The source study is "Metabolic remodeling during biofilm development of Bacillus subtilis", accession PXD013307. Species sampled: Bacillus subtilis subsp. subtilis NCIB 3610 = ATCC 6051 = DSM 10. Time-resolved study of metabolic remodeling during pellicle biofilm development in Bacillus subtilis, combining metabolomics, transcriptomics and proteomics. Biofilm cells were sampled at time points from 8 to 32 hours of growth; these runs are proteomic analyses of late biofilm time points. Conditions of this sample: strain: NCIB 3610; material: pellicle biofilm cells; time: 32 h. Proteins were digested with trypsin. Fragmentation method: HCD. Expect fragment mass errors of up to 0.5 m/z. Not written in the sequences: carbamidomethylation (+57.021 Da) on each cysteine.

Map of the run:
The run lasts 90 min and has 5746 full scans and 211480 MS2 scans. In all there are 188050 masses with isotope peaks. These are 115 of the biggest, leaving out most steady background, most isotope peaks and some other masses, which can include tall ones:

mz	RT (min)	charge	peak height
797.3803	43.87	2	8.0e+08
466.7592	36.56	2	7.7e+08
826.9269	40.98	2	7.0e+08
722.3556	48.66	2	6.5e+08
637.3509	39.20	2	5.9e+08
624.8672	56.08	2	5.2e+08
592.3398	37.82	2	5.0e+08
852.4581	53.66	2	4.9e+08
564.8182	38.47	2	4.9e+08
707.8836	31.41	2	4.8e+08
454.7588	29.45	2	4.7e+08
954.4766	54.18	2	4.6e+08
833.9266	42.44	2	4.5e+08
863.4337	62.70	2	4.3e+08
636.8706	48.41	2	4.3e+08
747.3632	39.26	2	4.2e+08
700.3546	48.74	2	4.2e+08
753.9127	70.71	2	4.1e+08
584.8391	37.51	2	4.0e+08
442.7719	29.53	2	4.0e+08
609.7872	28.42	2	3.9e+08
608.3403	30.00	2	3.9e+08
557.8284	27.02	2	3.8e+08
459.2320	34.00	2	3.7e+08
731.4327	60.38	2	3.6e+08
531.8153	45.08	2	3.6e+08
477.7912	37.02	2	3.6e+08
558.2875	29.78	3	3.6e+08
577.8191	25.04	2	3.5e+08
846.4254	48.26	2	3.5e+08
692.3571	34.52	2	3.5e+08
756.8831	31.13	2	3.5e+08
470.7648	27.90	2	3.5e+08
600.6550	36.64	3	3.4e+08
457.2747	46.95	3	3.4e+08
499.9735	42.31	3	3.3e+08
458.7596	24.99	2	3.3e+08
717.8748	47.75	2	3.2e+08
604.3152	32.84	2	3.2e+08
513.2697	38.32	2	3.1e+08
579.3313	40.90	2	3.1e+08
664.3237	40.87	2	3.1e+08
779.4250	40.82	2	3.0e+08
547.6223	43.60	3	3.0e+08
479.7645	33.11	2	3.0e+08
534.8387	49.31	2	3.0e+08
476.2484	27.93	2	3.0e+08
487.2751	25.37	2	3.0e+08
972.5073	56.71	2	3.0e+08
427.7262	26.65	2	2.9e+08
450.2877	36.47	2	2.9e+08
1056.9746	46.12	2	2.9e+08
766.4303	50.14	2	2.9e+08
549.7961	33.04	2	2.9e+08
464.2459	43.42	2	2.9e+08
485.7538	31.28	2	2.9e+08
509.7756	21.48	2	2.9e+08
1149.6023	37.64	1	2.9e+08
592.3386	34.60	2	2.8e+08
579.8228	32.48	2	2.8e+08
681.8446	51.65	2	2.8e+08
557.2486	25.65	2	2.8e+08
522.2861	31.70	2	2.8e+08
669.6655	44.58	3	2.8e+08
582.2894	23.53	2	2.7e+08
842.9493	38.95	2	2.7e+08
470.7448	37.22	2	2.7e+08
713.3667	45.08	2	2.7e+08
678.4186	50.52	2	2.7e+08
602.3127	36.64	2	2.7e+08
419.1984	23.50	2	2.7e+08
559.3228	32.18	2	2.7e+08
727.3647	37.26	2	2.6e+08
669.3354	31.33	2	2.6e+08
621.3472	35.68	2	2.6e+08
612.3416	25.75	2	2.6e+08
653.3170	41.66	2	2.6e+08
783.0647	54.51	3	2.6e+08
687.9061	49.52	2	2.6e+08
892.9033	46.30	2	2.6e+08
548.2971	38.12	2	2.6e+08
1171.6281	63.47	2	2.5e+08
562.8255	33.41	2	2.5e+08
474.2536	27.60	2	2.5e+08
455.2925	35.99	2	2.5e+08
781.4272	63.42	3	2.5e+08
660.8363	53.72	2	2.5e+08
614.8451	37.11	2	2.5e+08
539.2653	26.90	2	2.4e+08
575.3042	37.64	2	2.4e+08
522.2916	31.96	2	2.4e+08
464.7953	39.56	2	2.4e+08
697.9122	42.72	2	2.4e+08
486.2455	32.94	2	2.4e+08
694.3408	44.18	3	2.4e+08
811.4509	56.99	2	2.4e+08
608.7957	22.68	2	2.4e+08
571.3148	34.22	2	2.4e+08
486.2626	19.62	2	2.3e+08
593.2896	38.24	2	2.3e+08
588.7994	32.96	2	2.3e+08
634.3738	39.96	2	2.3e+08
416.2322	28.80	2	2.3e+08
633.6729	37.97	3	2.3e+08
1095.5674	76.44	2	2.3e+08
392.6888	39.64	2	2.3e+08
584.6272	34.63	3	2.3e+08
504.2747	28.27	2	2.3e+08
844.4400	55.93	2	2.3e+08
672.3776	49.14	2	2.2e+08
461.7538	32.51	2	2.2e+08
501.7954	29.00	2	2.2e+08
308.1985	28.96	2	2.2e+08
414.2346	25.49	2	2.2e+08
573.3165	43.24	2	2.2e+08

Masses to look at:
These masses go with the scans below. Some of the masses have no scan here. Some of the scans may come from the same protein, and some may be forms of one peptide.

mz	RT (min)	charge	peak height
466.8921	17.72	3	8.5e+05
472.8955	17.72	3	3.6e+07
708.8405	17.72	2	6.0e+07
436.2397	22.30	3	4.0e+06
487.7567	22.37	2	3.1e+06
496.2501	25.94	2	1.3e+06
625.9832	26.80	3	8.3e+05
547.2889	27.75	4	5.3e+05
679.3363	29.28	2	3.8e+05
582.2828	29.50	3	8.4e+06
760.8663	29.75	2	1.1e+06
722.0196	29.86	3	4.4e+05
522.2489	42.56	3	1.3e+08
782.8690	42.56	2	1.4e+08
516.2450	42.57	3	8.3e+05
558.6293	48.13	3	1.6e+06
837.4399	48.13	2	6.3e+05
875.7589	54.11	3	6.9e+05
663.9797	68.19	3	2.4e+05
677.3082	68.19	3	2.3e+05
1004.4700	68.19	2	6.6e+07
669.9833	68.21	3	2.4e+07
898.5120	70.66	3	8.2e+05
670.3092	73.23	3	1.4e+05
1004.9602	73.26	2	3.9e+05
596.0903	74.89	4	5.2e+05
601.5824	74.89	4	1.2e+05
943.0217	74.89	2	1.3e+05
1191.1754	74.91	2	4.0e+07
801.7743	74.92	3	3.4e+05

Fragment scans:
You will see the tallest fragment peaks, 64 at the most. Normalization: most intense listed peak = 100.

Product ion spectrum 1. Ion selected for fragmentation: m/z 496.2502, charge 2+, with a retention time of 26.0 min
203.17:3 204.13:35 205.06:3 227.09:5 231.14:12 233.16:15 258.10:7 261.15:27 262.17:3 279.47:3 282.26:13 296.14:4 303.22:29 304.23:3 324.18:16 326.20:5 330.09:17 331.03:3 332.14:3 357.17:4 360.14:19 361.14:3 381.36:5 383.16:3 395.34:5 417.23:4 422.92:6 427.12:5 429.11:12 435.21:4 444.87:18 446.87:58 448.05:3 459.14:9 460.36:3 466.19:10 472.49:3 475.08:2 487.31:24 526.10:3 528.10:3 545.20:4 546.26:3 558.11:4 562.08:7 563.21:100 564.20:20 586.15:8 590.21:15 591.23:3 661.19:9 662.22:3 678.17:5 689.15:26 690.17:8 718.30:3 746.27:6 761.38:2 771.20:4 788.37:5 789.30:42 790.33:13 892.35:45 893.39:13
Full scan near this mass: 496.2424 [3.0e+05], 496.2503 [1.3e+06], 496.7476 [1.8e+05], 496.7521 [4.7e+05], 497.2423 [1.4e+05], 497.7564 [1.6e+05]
Best match: VMT(-18.01)DPYVGK (0.85)
Source protein: Elongation factor G (fusA, P80868)
Annotation:
* 563.21 = y5
* 446.87 = y8(2+)
* 892.35 = y8
* 204.13 = y2
* 303.22 = y3
* 689.15 = b6
* 487.31 = parent-H2O(2+)
* 564.20 = y5 M+1
* 893.39 = y8 M+1
* 282.26 = y5(2+)
* 429.11 = b4
* 231.14 = b2
* 466.19 = y4
* 661.19 = y6-NH3 or a6
* 690.17 = b6 M+1
* 678.17 = y6
* 788.37 = b7
* 296.14 = b3-H2O
* 526.10 = b5
* 203.17 = a2
* 761.38 = y7

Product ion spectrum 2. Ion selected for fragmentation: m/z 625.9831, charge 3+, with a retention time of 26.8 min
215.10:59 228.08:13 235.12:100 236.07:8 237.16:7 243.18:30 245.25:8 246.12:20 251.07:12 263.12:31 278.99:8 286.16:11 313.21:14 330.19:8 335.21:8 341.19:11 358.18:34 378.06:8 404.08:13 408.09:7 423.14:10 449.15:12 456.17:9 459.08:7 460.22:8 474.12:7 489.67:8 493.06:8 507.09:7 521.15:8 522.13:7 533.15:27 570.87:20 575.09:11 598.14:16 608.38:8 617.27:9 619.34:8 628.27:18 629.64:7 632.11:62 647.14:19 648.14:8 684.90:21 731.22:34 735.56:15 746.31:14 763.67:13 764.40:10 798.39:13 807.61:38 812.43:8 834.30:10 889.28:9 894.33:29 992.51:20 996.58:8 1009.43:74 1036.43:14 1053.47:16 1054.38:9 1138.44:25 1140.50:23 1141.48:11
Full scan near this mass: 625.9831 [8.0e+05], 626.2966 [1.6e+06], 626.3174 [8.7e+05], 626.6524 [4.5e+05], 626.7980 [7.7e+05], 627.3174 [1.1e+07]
Best match: VYSGTLDSGSYVK(+70.04)NSTK (0.45)
Source protein: Elongation factor G (fusA, P80868), if the peptide is right
Annotation:
* 235.12 = a2
* 807.61 = y15(2+)
* 263.12 = b2
* 1140.50 = y10
* 684.90 = y12(2+)
* 570.87 = y10(2+)
* 647.14 = y5
* 628.27 = y11(2+)
* 1053.47 = y9
* 735.56 = y13(2+)
* 746.31 = y6
* 763.67 = y14(2+)
* 449.15 = y4
* 1141.48 = y10 M+1
* 889.28 = y16(2+)
* 1054.38 = y9 M+1
* 996.58 = y8
* 648.14 = y5 M+1
* 335.21 = y3
* 619.34 = y11-H2O(2+)

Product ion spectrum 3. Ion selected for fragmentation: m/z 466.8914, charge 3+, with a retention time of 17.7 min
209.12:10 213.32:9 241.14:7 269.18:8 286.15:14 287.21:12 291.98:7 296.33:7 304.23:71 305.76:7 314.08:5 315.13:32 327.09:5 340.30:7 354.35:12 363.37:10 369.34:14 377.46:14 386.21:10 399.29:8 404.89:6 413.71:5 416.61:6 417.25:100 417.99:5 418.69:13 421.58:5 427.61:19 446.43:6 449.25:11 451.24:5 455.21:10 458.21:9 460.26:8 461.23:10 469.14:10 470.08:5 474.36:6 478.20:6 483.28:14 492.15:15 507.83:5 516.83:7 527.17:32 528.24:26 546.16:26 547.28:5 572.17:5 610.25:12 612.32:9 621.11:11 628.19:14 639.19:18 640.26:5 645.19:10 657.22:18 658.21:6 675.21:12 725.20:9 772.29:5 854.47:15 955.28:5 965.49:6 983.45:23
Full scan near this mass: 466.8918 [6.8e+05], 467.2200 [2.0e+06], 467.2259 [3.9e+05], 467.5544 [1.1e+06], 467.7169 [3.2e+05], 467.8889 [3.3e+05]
Best match: GTRPDTNE(-18.01)EIER (0.60); or GTRPDT(-18.01)NEEIER (0.15); or GTRPDTNEE(-18.01)IER (0.15)
Positional isomers that this scan does not fully resolve.
Source protein: Elongation factor G (fusA, P80868)
Annotation, taking the likeliest candidate:
* 417.25 = y3
* 304.23 = y2
* 315.13 = b3
* 527.17 = b5
* 546.16 = y4
* 427.61 = b8(2+) or y7-H2O(2+)
* 657.22 = y5
* 639.19 = y5-H2O
* 492.15 = b9(2+)
* 628.19 = b6
* 286.15 = y2-H2O
* 610.25 = b6-H2O
* 621.11 = y10(2+)
* 386.21 = y6(2+)
* 209.12 = y3(2+)
* 725.20 = b7-NH3
* 658.21 = y5 M+1
* 547.28 = y4 M+1

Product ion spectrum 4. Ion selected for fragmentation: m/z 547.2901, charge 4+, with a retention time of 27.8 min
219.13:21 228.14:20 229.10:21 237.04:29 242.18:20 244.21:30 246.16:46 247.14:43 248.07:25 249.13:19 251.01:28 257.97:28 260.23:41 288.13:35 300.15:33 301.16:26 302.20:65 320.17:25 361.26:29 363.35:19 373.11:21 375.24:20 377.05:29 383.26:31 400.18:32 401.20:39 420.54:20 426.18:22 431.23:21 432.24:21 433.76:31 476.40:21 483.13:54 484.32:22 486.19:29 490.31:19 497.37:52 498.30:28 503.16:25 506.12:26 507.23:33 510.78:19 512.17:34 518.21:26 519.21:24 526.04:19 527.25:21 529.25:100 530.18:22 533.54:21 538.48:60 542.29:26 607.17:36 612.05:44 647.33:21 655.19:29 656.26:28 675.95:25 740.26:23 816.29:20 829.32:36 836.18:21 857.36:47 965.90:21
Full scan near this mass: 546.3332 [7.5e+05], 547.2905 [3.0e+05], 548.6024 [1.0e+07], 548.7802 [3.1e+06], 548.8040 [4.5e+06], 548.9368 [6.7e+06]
Best match: TRNIGIMAHIDAGKTTTTER (0.99)
Source protein: Elongation factor G (fusA, P80868)
Annotation:
* 857.36 = b8
* 612.05 = b11(2+)
* 607.17 = y5
* 655.19 = b6
* 257.97 = b2
* 542.29 = b5
* 506.12 = y4
* 675.95 = b13(2+)
* 740.26 = b14(2+)
* 647.33 = b12(2+)
* 836.18 = y7

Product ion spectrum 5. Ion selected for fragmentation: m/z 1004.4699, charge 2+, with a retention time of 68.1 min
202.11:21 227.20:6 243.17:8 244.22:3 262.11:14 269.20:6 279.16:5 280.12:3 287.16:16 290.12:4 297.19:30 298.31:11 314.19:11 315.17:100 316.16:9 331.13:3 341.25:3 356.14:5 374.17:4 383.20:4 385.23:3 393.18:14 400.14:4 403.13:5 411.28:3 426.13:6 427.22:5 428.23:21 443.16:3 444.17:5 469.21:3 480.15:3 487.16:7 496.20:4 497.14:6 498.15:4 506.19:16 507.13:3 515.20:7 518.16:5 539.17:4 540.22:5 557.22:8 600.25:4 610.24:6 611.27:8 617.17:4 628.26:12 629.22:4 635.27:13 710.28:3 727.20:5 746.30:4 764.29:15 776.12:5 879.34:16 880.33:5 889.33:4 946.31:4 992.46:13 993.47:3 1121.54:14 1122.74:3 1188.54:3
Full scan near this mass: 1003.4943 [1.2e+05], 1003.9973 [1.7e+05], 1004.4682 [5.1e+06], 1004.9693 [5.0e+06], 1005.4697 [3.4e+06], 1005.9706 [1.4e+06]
Best match: NSLIEAVCELDEELMDK (0.99)
Source protein: Elongation factor G (fusA, P80868)
Annotation:
* 315.17 = b3
* 297.19 = b3-H2O
* 202.11 = b2
* 428.23 = b4
* 879.34 = y7
* 506.19 = y4
* 287.16 = a3
* 764.29 = y6
* 393.18 = y3
* 1121.54 = y9
* 262.11 = y2
* 992.46 = y8
* 635.27 = y5
* 628.26 = b6
* 557.22 = b5
* 611.27 = b6-NH3
* 610.24 = b6-H2O
* 880.33 = y7 M+1
* 540.22 = b5-NH3
* 600.25 = a6
* 539.17 = b5-H2O
* 400.14 = a4
* 746.30 = y6-H2O
* 629.22 = b6 M+1
* 993.47 = y8 M+1
* 710.28 = b7-NH3
* 507.13 = y4 M+1
* 411.28 = b4-NH3

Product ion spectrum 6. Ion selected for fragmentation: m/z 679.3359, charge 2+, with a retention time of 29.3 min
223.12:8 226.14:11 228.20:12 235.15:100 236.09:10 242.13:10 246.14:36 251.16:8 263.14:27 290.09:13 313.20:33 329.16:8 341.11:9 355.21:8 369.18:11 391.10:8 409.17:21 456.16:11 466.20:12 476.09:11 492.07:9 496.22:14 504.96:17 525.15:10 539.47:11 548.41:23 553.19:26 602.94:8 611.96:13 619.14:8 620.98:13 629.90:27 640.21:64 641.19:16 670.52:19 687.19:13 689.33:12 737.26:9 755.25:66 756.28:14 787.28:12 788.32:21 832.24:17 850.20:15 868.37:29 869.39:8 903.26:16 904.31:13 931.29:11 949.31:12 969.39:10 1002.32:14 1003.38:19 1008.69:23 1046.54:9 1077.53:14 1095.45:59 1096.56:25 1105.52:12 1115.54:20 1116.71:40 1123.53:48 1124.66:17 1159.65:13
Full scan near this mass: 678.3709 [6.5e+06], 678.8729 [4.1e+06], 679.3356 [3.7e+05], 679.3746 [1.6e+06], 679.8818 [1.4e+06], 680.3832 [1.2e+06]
Best match: VYSGT(-18.01)LDSGSYVK (0.60); or VYS(-18.01)GTLDSGSYVK (0.20)
Positional isomers that this scan does not fully resolve.
Source protein: Elongation factor G (fusA, P80868), if the peptide is right
Annotation, taking the likeliest candidate:
* 235.15 = a2
* 755.25 = y7
* 640.21 = y6
* 1095.45 = y11
* 246.14 = y2
* 868.37 = y8
* 263.14 = b2
* 629.90 = y12(2+)
* 553.19 = y5
* 1096.56 = y11 M+1
* 548.41 = y11(2+)
* 409.17 = y3
* 670.52 = parent-H2O(2+)
* 641.19 = y6 M+1
* 496.22 = y4
* 756.28 = y7 M+1
* 228.20 = y2-H2O
* 787.28 = b8-H2O
* 949.31 = b10
* 931.29 = b10-H2O
* 737.26 = y7-H2O
* 869.39 = y8 M+1

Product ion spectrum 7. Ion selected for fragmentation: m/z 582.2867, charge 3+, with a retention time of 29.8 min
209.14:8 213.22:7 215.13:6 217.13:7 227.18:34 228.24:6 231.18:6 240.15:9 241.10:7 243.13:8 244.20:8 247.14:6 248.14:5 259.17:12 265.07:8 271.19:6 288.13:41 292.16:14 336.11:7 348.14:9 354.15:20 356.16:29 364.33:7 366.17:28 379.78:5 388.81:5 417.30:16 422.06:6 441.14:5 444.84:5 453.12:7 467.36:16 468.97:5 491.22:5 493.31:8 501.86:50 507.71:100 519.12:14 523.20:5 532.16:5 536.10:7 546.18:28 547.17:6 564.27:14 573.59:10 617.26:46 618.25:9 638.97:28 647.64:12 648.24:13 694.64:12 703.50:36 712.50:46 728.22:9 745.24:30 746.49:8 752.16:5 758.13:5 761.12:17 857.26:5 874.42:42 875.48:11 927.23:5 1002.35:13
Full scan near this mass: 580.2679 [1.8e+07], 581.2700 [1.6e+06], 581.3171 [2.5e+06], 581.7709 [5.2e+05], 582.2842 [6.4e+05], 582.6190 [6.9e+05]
Best match: EIPEE(-18.01)YKEQAEELR (0.45); or EIPE(-18.01)EYKEQAEELR (0.20); or E(-18.01)IPEEYKEQAEELR (0.20)
Positional isomers that this scan does not fully resolve.
Source protein: Elongation factor G (fusA, P80868)
Annotation, taking the likeliest candidate:
* 501.86 = y8(2+)
* 617.26 = y5
* 874.42 = y7
* 288.13 = y2
* 703.50 = y11(2+)
* 745.24 = y6
* 546.18 = y4
* 638.97 = y10(2+)
* 417.30 = y3
* 1002.35 = y8
* 875.48 = y7 M+1
* 728.22 = y6-NH3
* 618.25 = y5 M+1
* 209.14 = y3(2+)
* 243.13 = b2
* 215.13 = a2
* 271.19 = y2-NH3
* 547.17 = y4 M+1

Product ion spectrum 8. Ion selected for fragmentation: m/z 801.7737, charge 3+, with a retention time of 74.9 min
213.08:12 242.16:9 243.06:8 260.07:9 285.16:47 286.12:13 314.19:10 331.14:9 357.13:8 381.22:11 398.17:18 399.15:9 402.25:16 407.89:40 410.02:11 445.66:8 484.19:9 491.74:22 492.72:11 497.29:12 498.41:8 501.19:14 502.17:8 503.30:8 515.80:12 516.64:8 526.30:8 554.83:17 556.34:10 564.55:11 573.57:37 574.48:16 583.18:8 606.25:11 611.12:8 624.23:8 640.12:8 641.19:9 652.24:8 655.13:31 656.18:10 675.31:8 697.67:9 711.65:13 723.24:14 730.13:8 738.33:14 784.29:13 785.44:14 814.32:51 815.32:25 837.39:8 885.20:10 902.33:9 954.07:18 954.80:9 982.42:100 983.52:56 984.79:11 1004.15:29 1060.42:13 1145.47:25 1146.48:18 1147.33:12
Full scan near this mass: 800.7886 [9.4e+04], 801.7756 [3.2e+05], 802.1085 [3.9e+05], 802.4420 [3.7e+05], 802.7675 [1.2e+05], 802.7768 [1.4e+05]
Best match: GVQLVLDAVLDYLPAPTDVAAIK plus a sodium ion in place of a proton (+21.982 Da), site not determined (0.90)
Source protein: Elongation factor G (fusA, P80868)
Annotation:
* 982.42 = y10
* 983.52 = y10 M+1
* 814.32 = y8
* 285.16 = b3
* 407.89 = y8(2+)
* 573.57 = b11(2+)
* 655.13 = b12(2+)
* 815.32 = y8 M+1
* 1145.47 = b11
* 491.74 = y10(2+)
* 398.17 = b4
* 1146.48 = b11 M+1
* 954.07 = y18(2+)
* 402.25 = y4
* 501.19 = y5
* 497.29 = b5
* 484.19 = y5-NH3
* 260.07 = y2
* 331.14 = y3

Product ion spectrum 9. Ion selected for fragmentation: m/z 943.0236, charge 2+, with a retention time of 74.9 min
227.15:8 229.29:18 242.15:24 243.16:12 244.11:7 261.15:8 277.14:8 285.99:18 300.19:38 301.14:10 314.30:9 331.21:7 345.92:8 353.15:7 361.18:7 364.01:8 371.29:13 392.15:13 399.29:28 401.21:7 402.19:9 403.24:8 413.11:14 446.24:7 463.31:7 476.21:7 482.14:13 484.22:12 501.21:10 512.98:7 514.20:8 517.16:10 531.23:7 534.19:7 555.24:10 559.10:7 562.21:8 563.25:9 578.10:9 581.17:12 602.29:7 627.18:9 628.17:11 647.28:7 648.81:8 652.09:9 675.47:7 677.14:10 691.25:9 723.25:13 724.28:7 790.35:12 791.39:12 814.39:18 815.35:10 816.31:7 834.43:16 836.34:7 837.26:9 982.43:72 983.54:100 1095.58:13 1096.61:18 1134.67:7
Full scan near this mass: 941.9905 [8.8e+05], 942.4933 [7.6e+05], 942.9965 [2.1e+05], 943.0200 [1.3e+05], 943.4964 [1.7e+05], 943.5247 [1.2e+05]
Against scan 8, this peptide measures about 518.27 Da lighter. The two peak together, so the shorter may have broken off the longer in the ion source. Recurring here: that scan's y3, y4, y5, y8 and y10. Moved by the same mass: scan 8's b11 to 627.18 (b6 here).
Best match: LDAVLDYLPAPTDVAAIK (0.99)
Source protein: Elongation factor G (fusA, P80868)
Annotation:
* 982.43 = y10
* 300.19 = b3
* 399.29 = b4
* 242.15 = y2-H2O
* 229.29 = b2
* 814.39 = y8
* 1095.58 = y11
* 371.29 = a4
* 790.35 = b7
* 484.22 = a5 or y5-NH3
* 815.35 = y8 M+1
* 501.21 = y5
* 402.19 = y4
* 627.18 = b6
* 331.21 = y3

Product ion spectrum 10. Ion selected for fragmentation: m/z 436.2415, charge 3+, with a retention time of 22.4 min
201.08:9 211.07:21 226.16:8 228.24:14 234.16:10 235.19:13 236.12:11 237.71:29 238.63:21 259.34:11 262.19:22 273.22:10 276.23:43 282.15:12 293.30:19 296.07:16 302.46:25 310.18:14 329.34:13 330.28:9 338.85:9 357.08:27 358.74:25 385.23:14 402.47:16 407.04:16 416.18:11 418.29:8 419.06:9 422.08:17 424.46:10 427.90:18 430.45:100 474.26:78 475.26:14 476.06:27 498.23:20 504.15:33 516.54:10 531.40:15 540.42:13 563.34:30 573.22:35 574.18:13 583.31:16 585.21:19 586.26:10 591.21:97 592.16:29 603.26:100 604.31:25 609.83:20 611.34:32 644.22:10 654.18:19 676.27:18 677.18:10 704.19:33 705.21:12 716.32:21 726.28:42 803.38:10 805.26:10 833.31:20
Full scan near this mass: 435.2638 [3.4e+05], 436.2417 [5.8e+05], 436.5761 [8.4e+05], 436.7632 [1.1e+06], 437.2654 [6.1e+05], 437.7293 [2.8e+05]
Best match: AREFSLEK(+70.04)TR (0.90)
Source protein: Elongation factor G (fusA, P80868)
Annotation:
* 430.45 = parent-H2O(3+)
* 603.26 = y4
* 591.21 = b5
* 474.26 = y3
* 276.23 = y2
* 573.22 = b5-H2O
* 504.15 = b4
* 704.19 = b6
* 592.16 = b5 M+1
* 237.71 = y3(2+)
* 357.08 = b3
* 358.74 = y5(2+)
* 604.31 = y4 M+1
* 716.32 = y5
* 211.07 = b2-NH3
* 833.31 = b7
* 585.21 = y4-H2O
* 296.07 = b5(2+)
* 475.26 = y3 M+1
* 540.42 = y8(2+)
* 574.18 = b5-H2O M+1
* 705.21 = b6 M+1
* 803.38 = y6

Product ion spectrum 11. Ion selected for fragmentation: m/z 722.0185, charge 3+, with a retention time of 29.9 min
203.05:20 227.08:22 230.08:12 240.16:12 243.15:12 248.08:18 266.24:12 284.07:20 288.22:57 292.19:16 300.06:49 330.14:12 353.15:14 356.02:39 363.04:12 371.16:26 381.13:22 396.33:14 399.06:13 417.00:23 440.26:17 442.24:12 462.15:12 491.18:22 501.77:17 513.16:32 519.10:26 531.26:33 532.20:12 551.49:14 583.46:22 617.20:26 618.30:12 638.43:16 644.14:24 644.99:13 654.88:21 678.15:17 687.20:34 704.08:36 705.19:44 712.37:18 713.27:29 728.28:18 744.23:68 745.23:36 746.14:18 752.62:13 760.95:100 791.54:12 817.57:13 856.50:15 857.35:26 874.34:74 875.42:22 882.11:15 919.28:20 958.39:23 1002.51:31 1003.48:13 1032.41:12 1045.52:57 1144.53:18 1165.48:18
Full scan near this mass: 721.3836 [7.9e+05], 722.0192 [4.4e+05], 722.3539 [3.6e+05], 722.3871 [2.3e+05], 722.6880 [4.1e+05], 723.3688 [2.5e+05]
Best match: SDAKEIPEEYKEQAEELR (0.99)
Source protein: Elongation factor G (fusA, P80868)
Annotation:
* 760.95 = y12(2+)
* 874.34 = y7
* 288.22 = y2
* 531.26 = b5
* 513.16 = b5-H2O
* 1002.51 = y8
* 617.20 = y5
* 857.35 = y7-NH3
* 371.16 = b7(2+)
* 644.14 = b6
* 417.00 = y3
* 875.42 = y7 M+1
* 583.46 = y9(2+) or b15(3+)
* 491.18 = b9-H2O(2+)
* 654.88 = y16(3+)
* 203.05 = b2
* 712.37 = y11(2+)
* 728.28 = y6-NH3
* 1165.48 = y9
* 882.11 = y14(2+)
* 1003.48 = y8 M+1
* 644.99 = b6 M+1
* 399.06 = y3-H2O
* 817.57 = y13(2+)
* 618.30 = y5 M+1
* 532.20 = b5 M+1
* 266.24 = b5(2+)

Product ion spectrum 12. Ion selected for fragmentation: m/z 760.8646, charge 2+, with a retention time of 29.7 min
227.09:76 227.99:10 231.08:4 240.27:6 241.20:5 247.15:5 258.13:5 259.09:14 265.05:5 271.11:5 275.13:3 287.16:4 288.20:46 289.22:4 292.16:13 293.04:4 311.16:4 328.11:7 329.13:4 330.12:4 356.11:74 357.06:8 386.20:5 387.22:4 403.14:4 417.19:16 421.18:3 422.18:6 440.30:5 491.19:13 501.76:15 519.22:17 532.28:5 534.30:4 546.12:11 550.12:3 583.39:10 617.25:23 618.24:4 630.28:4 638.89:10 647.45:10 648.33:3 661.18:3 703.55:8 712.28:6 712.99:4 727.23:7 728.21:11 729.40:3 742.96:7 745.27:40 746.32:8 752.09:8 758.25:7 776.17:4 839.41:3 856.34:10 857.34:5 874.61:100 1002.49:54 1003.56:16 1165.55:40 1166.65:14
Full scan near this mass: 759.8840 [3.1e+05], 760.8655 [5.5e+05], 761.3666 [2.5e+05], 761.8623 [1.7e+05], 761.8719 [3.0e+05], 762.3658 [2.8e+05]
Relative to scan 11, this peptide measures about 643.32 Da lighter. Shared peaks include scan 11's y2, y3, y5, y7, y8, y9 and y11(2+).
Best match: PEEYKEQAEELR (0.99)
Source protein: Elongation factor G (fusA, P80868)
Annotation:
* 874.61 = y7
* 227.09 = b2
* 356.11 = b3
* 1002.49 = y8
* 288.20 = y2
* 745.27 = y6
* 1165.55 = y9
* 617.25 = y5
* 519.22 = b4
* 417.19 = y3
* 1003.56 = y8 M+1
* 501.76 = y8(2+)
* 1166.65 = y9 M+1
* 491.19 = a4
* 546.12 = y4
* 856.34 = y7-H2O
* 583.39 = y9(2+)
* 638.89 = y10-H2O(2+)
* 746.32 = y6 M+1
* 357.06 = b3 M+1
* 703.55 = y11-H2O(2+)
* 758.25 = b6-H2O
* 328.11 = a3
* 712.28 = y11(2+)
* 271.11 = y2-NH3
* 618.24 = y5 M+1
* 776.17 = b6
* 630.28 = b5-NH3

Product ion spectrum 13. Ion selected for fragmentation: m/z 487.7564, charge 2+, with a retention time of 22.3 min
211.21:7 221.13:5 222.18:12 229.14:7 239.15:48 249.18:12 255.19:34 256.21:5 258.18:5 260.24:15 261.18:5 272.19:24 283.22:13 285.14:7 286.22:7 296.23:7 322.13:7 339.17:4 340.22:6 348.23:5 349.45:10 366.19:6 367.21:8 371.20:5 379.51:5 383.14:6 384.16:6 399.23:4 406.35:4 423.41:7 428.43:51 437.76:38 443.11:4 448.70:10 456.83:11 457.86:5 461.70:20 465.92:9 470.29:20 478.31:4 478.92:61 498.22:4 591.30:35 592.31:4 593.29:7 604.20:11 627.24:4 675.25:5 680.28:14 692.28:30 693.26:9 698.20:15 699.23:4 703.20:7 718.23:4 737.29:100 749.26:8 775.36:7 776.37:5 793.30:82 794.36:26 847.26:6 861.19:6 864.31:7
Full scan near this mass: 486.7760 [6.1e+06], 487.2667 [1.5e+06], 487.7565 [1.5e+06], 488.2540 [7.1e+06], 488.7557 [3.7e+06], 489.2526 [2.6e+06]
Best match: unidentified

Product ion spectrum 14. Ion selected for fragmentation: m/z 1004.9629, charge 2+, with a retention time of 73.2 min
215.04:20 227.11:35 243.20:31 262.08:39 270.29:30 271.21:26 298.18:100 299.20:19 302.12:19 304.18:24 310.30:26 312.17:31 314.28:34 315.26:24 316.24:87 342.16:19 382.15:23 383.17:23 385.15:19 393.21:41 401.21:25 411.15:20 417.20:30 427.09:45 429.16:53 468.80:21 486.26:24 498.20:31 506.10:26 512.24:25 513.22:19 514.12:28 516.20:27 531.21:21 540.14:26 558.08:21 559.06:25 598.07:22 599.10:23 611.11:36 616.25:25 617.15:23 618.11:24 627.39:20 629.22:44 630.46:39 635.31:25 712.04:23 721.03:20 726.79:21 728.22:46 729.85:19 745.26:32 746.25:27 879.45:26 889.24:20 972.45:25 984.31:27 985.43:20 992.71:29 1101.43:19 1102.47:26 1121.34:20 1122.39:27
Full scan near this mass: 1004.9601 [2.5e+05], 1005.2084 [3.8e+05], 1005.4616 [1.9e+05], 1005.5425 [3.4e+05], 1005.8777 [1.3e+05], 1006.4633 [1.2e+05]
Relative to scan 5, this peptide measures about 0.99 Da heavier. Shared peaks include that scan's y2, y3, y4, y5, y7 and y9.
Best match: N(+0.98)SLIEAVCELDEELMDK (0.99)
Source protein: Elongation factor G (fusA, P80868)
Annotation:
* 298.18 = b3-H2O
* 316.24 = b3
* 429.16 = b4
* 728.22 = b7
* 629.22 = b6
* 393.21 = y3
* 262.08 = y2
* 611.11 = b6-H2O
* 540.14 = b5-H2O
* 879.45 = y7
* 506.10 = y4
* 401.21 = a4
* 635.31 = y5
* 558.08 = b5
* 411.15 = b4-H2O
* 1121.34 = y9

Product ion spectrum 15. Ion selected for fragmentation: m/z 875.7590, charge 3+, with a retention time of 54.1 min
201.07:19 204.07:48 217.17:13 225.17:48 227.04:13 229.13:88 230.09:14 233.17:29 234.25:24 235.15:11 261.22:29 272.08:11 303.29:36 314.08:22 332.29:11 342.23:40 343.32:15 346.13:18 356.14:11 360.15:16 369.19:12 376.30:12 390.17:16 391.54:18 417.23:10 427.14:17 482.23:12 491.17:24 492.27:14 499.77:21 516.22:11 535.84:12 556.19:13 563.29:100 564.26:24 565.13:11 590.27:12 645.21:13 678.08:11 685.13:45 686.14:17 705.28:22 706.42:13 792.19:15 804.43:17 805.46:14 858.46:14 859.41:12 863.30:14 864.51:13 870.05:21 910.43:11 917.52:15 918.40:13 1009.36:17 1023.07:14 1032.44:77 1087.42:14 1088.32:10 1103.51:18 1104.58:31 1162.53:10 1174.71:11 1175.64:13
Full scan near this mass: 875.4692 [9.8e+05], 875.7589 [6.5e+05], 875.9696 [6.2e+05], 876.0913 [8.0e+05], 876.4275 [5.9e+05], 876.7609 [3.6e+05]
Against scan 1, this peptide measures about 1633.77 Da heavier. Recurring here: scan 1's y2, y3 and y5.
Best match: HSSDEEPFSALAFK(+70.04)VMTDPYVGK (0.70)
Source protein: Elongation factor G (fusA, P80868), if the peptide is right
Annotation:
* 563.29 = y5
* 1032.44 = b18(2+)
* 225.17 = b2
* 204.07 = y2
* 685.13 = b6
* 303.29 = y3
* 564.26 = y5 M+1
* 870.05 = parent-H2O(3+)
* 1009.36 = y9
* 427.14 = b4
* 686.14 = b6 M+1
* 858.46 = b15(2+)
* 1023.07 = b18-H2O(2+)
* 1087.42 = b10
* 556.19 = b5
* 678.08 = y11(2+) or y6
* 910.43 = y8
* 1088.32 = b10 M+1

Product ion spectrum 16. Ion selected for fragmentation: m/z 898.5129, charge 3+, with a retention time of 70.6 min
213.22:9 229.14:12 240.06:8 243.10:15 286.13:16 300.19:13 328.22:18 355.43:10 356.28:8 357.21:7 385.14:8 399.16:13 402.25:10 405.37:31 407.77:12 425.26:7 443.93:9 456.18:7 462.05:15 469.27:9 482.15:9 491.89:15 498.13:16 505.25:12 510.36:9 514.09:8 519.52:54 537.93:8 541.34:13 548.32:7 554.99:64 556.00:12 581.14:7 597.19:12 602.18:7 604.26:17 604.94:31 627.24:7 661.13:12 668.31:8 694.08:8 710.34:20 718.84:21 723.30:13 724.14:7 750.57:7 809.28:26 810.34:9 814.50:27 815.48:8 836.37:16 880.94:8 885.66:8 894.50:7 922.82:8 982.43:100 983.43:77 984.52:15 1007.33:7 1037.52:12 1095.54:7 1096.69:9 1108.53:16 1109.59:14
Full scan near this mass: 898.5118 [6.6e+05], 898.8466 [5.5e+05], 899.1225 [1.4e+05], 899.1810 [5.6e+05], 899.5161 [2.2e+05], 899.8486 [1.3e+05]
Best match: unknown

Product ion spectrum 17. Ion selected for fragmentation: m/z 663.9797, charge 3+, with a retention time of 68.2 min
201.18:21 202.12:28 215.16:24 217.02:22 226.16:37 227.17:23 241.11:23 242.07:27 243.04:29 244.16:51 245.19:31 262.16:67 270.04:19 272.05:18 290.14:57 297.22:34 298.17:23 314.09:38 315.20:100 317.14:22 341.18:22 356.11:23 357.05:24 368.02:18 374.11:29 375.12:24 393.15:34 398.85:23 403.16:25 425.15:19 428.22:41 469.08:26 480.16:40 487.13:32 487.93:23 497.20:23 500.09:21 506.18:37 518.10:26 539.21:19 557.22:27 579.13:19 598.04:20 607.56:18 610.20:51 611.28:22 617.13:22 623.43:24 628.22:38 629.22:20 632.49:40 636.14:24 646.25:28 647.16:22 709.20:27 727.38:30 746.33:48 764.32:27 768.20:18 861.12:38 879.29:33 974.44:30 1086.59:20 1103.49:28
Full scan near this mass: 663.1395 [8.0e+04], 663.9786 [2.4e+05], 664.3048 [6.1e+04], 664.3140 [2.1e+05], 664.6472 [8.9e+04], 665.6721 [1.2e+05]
Best match: not identified

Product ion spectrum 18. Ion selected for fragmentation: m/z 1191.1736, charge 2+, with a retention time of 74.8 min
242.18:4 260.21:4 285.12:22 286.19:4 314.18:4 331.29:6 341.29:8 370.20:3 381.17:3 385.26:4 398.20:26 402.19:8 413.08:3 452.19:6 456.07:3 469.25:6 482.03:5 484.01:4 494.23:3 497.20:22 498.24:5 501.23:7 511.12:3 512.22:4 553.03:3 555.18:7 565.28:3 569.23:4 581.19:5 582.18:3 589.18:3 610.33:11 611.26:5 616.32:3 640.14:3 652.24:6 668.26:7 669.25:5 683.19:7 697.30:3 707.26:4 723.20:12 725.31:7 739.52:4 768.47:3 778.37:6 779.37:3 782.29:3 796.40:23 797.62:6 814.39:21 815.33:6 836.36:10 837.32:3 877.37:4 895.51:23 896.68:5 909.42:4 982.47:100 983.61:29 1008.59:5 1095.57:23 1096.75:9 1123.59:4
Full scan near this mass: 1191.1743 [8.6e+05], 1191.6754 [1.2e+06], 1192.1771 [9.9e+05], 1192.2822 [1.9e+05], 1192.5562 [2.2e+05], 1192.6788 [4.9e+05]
Relative to scan 8, this peptide measures about 21.97 Da lighter. Shared peaks include scan 8's b4, b5, y2, y3, y4, y5, y8 and y10. Shifted by that mass: that scan's b11 to 1123.59.
Best match: GVQLVLDAVLDYLPAPTDVAAIK (0.99)
Source protein: Elongation factor G (fusA, P80868)
Annotation:
* 982.47 = y10
* 983.61 = y10 M+1
* 398.20 = b4
* 895.51 = b9
* 796.40 = b8
* 1095.57 = y11
* 285.12 = b3
* 497.20 = b5
* 814.39 = y8
* 610.33 = b6
* 1096.75 = y11 M+1
* 402.19 = y4
* 501.23 = y5
* 725.31 = b7
* 815.33 = y8 M+1
* 331.29 = y3
* 778.37 = b8-H2O
* 469.25 = a5
* 896.68 = b9 M+1
* 1008.59 = b10
* 498.24 = b5 M+1
* 611.26 = b6 M+1
* 242.18 = y2-H2O
* 385.26 = y4-NH3
* 314.18 = y3-NH3
* 707.26 = b7-H2O
* 260.21 = y2
* 1123.59 = b11
* 697.30 = a7
* 381.17 = b4-NH3
* 370.20 = a4
* 768.47 = a8
* 616.32 = y6

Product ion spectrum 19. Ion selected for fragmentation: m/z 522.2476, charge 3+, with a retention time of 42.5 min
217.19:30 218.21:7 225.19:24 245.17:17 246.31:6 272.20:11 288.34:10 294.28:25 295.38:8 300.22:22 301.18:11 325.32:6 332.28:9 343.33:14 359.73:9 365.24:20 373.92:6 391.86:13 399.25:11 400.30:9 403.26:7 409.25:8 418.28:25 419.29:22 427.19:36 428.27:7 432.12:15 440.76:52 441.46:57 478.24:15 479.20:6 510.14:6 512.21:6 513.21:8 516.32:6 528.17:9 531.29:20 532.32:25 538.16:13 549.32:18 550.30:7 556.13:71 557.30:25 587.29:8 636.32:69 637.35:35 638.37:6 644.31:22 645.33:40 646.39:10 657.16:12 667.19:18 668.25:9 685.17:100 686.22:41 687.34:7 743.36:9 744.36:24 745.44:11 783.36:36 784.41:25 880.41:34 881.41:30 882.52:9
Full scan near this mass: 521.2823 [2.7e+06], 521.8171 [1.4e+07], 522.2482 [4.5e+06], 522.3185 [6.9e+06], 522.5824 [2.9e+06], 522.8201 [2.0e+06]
Best match: HSSDEEPFSALAFK (0.99)
Source protein: Elongation factor G (fusA, P80868)
Annotation:
* 685.17 = b6
* 556.13 = b5
* 636.32 = y6
* 440.76 = y8(2+)
* 686.22 = b6 M+1
* 783.36 = y7
* 427.19 = b4
* 637.35 = y6 M+1
* 880.41 = y8
* 294.28 = y2
* 557.30 = b5 M+1
* 225.19 = b2
* 531.29 = y5-H2O
* 365.24 = y3
* 667.19 = b6-H2O
* 549.32 = y5
* 478.24 = y4
* 343.33 = b6(2+)
* 538.16 = b5-H2O
* 391.86 = b7(2+)
* 657.16 = a6
* 668.25 = b6-H2O M+1
* 528.17 = a5
* 550.30 = y5 M+1
* 428.27 = b4 M+1
* 516.32 = parent-H2O(3+)
* 479.20 = y4 M+1

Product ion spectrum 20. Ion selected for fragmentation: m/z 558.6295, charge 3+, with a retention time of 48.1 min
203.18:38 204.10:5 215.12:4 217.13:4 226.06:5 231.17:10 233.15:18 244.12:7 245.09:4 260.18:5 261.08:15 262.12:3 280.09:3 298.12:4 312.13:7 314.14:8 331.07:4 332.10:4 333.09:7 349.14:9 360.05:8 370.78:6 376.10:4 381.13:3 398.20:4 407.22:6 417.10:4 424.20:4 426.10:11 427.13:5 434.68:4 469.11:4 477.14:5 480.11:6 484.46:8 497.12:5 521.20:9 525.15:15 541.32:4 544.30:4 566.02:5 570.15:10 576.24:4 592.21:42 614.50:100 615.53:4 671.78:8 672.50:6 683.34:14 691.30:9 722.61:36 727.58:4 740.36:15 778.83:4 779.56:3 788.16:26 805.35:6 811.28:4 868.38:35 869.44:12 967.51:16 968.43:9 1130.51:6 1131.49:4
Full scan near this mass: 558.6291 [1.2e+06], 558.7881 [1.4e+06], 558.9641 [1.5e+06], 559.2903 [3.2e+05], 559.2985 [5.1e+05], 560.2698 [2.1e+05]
Best match: VMTDPYVGKLTFFR (0.99)
Source protein: Elongation factor G (fusA, P80868)
Annotation:
* 614.50 = y10(2+)
* 203.18 = a2
* 722.61 = y12(2+)
* 868.38 = y7
* 788.16 = y13(2+)
* 967.51 = y8
* 683.34 = y5
* 869.44 = y7 M+1
* 426.10 = y7-H2O(2+) or y7-NH3(2+)
* 231.17 = b2
* 570.15 = y4
* 968.43 = y8 M+1
* 314.14 = b3-H2O
* 484.46 = y8(2+)
* 671.78 = y11(2+)
* 1130.51 = y9
* 566.02 = y9(2+)
* 332.10 = b3
* 434.68 = y7(2+)
* 469.11 = y3
* 1131.49 = y9 M+1

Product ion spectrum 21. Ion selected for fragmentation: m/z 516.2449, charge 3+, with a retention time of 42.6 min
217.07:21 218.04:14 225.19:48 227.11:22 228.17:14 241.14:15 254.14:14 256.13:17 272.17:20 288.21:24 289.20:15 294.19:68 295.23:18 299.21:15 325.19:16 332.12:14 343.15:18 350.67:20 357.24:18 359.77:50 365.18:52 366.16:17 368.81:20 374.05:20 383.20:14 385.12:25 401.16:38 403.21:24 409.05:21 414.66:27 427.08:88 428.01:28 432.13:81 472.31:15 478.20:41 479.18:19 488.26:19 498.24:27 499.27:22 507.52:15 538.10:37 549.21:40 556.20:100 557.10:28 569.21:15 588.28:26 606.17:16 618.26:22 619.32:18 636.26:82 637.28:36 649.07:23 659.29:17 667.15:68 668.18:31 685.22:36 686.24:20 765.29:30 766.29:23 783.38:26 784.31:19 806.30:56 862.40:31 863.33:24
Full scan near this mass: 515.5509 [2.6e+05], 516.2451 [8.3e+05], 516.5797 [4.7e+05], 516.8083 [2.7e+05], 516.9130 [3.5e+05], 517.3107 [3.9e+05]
Best match: not identified

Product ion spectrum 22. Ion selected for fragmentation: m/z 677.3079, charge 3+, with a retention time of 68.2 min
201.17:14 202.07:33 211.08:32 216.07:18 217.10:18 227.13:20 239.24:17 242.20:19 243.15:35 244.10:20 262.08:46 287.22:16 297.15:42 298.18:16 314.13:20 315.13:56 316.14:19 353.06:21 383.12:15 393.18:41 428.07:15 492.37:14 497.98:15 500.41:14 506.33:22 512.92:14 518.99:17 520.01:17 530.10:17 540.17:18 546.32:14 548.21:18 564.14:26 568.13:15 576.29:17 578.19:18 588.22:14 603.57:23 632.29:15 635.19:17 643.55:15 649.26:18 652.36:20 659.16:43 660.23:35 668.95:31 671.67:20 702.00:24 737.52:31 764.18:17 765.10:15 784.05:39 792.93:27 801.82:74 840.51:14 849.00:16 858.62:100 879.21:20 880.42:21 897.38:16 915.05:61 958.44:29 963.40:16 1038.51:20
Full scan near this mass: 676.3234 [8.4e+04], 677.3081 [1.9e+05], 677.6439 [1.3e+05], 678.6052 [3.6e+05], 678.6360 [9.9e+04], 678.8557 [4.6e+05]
Against scan 5, this peptide measures about 21.98 Da heavier. The peaks in common include scan 5's b2, b3, y2, y3, y4, y5 and y7.
Best match: NSLIEAVCELDEELMDK plus a sodium ion in place of a proton (+21.982 Da), site not determined (0.90)
Source protein: Elongation factor G (fusA, P80868)
Annotation:
* 858.62 = y14(2+)
* 801.82 = y13(2+)
* 915.05 = y15(2+)
* 315.13 = b3
* 262.08 = y2
* 297.15 = b3-H2O
* 393.18 = y3
* 202.07 = b2
* 737.52 = y12(2+)
* 958.44 = y16(2+)
* 702.00 = y11(2+)
* 506.33 = y4
* 879.21 = y7
* 1038.51 = b9
* 652.36 = y10(2+)
* 576.29 = b10(2+)
* 520.01 = b9(2+)
* 635.19 = y5
* 287.22 = a3

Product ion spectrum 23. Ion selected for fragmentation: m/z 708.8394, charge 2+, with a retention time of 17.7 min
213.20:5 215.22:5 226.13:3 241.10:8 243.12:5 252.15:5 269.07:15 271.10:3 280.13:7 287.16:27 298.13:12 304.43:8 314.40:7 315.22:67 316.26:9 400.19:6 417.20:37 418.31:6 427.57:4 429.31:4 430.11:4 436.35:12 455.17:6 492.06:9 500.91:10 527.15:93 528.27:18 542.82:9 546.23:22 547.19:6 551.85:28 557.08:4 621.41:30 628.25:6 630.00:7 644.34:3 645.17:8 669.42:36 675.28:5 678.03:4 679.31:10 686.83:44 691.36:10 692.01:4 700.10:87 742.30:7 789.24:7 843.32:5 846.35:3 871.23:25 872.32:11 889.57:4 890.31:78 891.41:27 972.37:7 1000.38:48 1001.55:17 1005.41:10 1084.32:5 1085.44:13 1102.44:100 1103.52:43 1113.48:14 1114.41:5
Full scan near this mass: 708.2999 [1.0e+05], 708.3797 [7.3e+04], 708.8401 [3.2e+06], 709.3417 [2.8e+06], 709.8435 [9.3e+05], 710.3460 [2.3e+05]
Best match: GTRPDTNEEIER (0.99)
Source protein: Elongation factor G (fusA, P80868)
Annotation:
* 1102.44 = y9
* 527.15 = b5
* 700.10 = parent-H2O(2+)
* 890.31 = y7
* 315.22 = b3
* 1000.38 = b9
* 1103.52 = y9 M+1
* 417.20 = y3
* 551.85 = y9(2+)
* 287.16 = a3
* 891.41 = y7 M+1
* 871.23 = b8
* 546.23 = y4
* 1001.55 = b9 M+1
* 1113.48 = b10
* 1085.44 = y9-NH3 or a10
* 298.13 = b3-NH3
* 436.35 = b8(2+)
* 1005.41 = y8
* 500.91 = b9(2+)
* 542.82 = y9-H2O(2+)
* 630.00 = y10(2+)
* 789.24 = y6
* 742.30 = b7
* 972.37 = a9
* 628.25 = b6
* 400.19 = y3-NH3
* 418.31 = y3 M+1
* 547.19 = y4 M+1
* 1114.41 = b10 M+1
* 843.32 = a8
* 675.28 = y5

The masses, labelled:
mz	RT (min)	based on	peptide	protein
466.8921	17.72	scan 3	GTRPDTNE(-18.01)EIER (site uncertain)	fusA
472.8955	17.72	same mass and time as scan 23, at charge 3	GTRPDTNEEIER	fusA
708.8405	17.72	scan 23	GTRPDTNEEIER	fusA
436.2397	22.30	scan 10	AREFSLEK(+70.04)TR	fusA
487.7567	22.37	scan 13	unlabelled	-
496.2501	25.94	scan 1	VMT(-18.01)DPYVGK	fusA
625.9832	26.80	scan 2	VYSGTLDSGSYVK(+70.04)NSTK (only a guess)	fusA, if the peptide is right
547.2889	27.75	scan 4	TRNIGIMAHIDAGKTTTTER	fusA
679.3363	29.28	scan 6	VYSGT(-18.01)LDSGSYVK (uncertain)	fusA, if the peptide is right
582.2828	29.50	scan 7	EIPEE(-18.01)YKEQAEELR (site uncertain)	fusA
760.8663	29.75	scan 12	PEEYKEQAEELR	fusA
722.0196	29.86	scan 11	SDAKEIPEEYKEQAEELR	fusA
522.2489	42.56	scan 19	HSSDEEPFSALAFK	fusA
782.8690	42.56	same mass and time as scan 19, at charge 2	HSSDEEPFSALAFK	fusA
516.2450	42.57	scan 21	unlabelled	-
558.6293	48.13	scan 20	VMTDPYVGKLTFFR	fusA
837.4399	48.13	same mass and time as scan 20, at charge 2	VMTDPYVGKLTFFR	fusA
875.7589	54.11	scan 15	HSSDEEPFSALAFK(+70.04)VMTDPYVGK (uncertain)	fusA, if the peptide is right
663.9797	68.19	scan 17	unlabelled	-
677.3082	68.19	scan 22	NSLIEAVCELDEELMDK plus a sodium ion in place of a proton (+21.982 Da), site not determined	fusA
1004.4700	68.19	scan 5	NSLIEAVCELDEELMDK	fusA
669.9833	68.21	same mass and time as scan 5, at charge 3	NSLIEAVCELDEELMDK	fusA
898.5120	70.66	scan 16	unlabelled	-
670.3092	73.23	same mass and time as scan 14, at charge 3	N(+0.98)SLIEAVCELDEELMDK	fusA
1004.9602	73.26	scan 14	N(+0.98)SLIEAVCELDEELMDK	fusA
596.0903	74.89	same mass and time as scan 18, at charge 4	GVQLVLDAVLDYLPAPTDVAAIK	fusA
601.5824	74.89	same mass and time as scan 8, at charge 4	GVQLVLDAVLDYLPAPTDVAAIK and a sodium ion in place of a proton (+21.982 Da), position not fixed by the fragments	fusA
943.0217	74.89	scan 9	LDAVLDYLPAPTDVAAIK	fusA
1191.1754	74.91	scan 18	GVQLVLDAVLDYLPAPTDVAAIK	fusA
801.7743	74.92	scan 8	GVQLVLDAVLDYLPAPTDVAAIK plus a sodium ion in place of a proton (+21.982 Da), site not determined	fusA

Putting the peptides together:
- Scans 1, 3, 4, 5, 7, 8, 9, 10, 11, 12, 14, 18, 19, 20, 22 and 23: 12 peptides of Elongation factor G (fusA, P80868). These scans cover residues 2-29, 194-228 and 266-328 of its 692 residues. Scans 2, 6 and 15 may belong here too.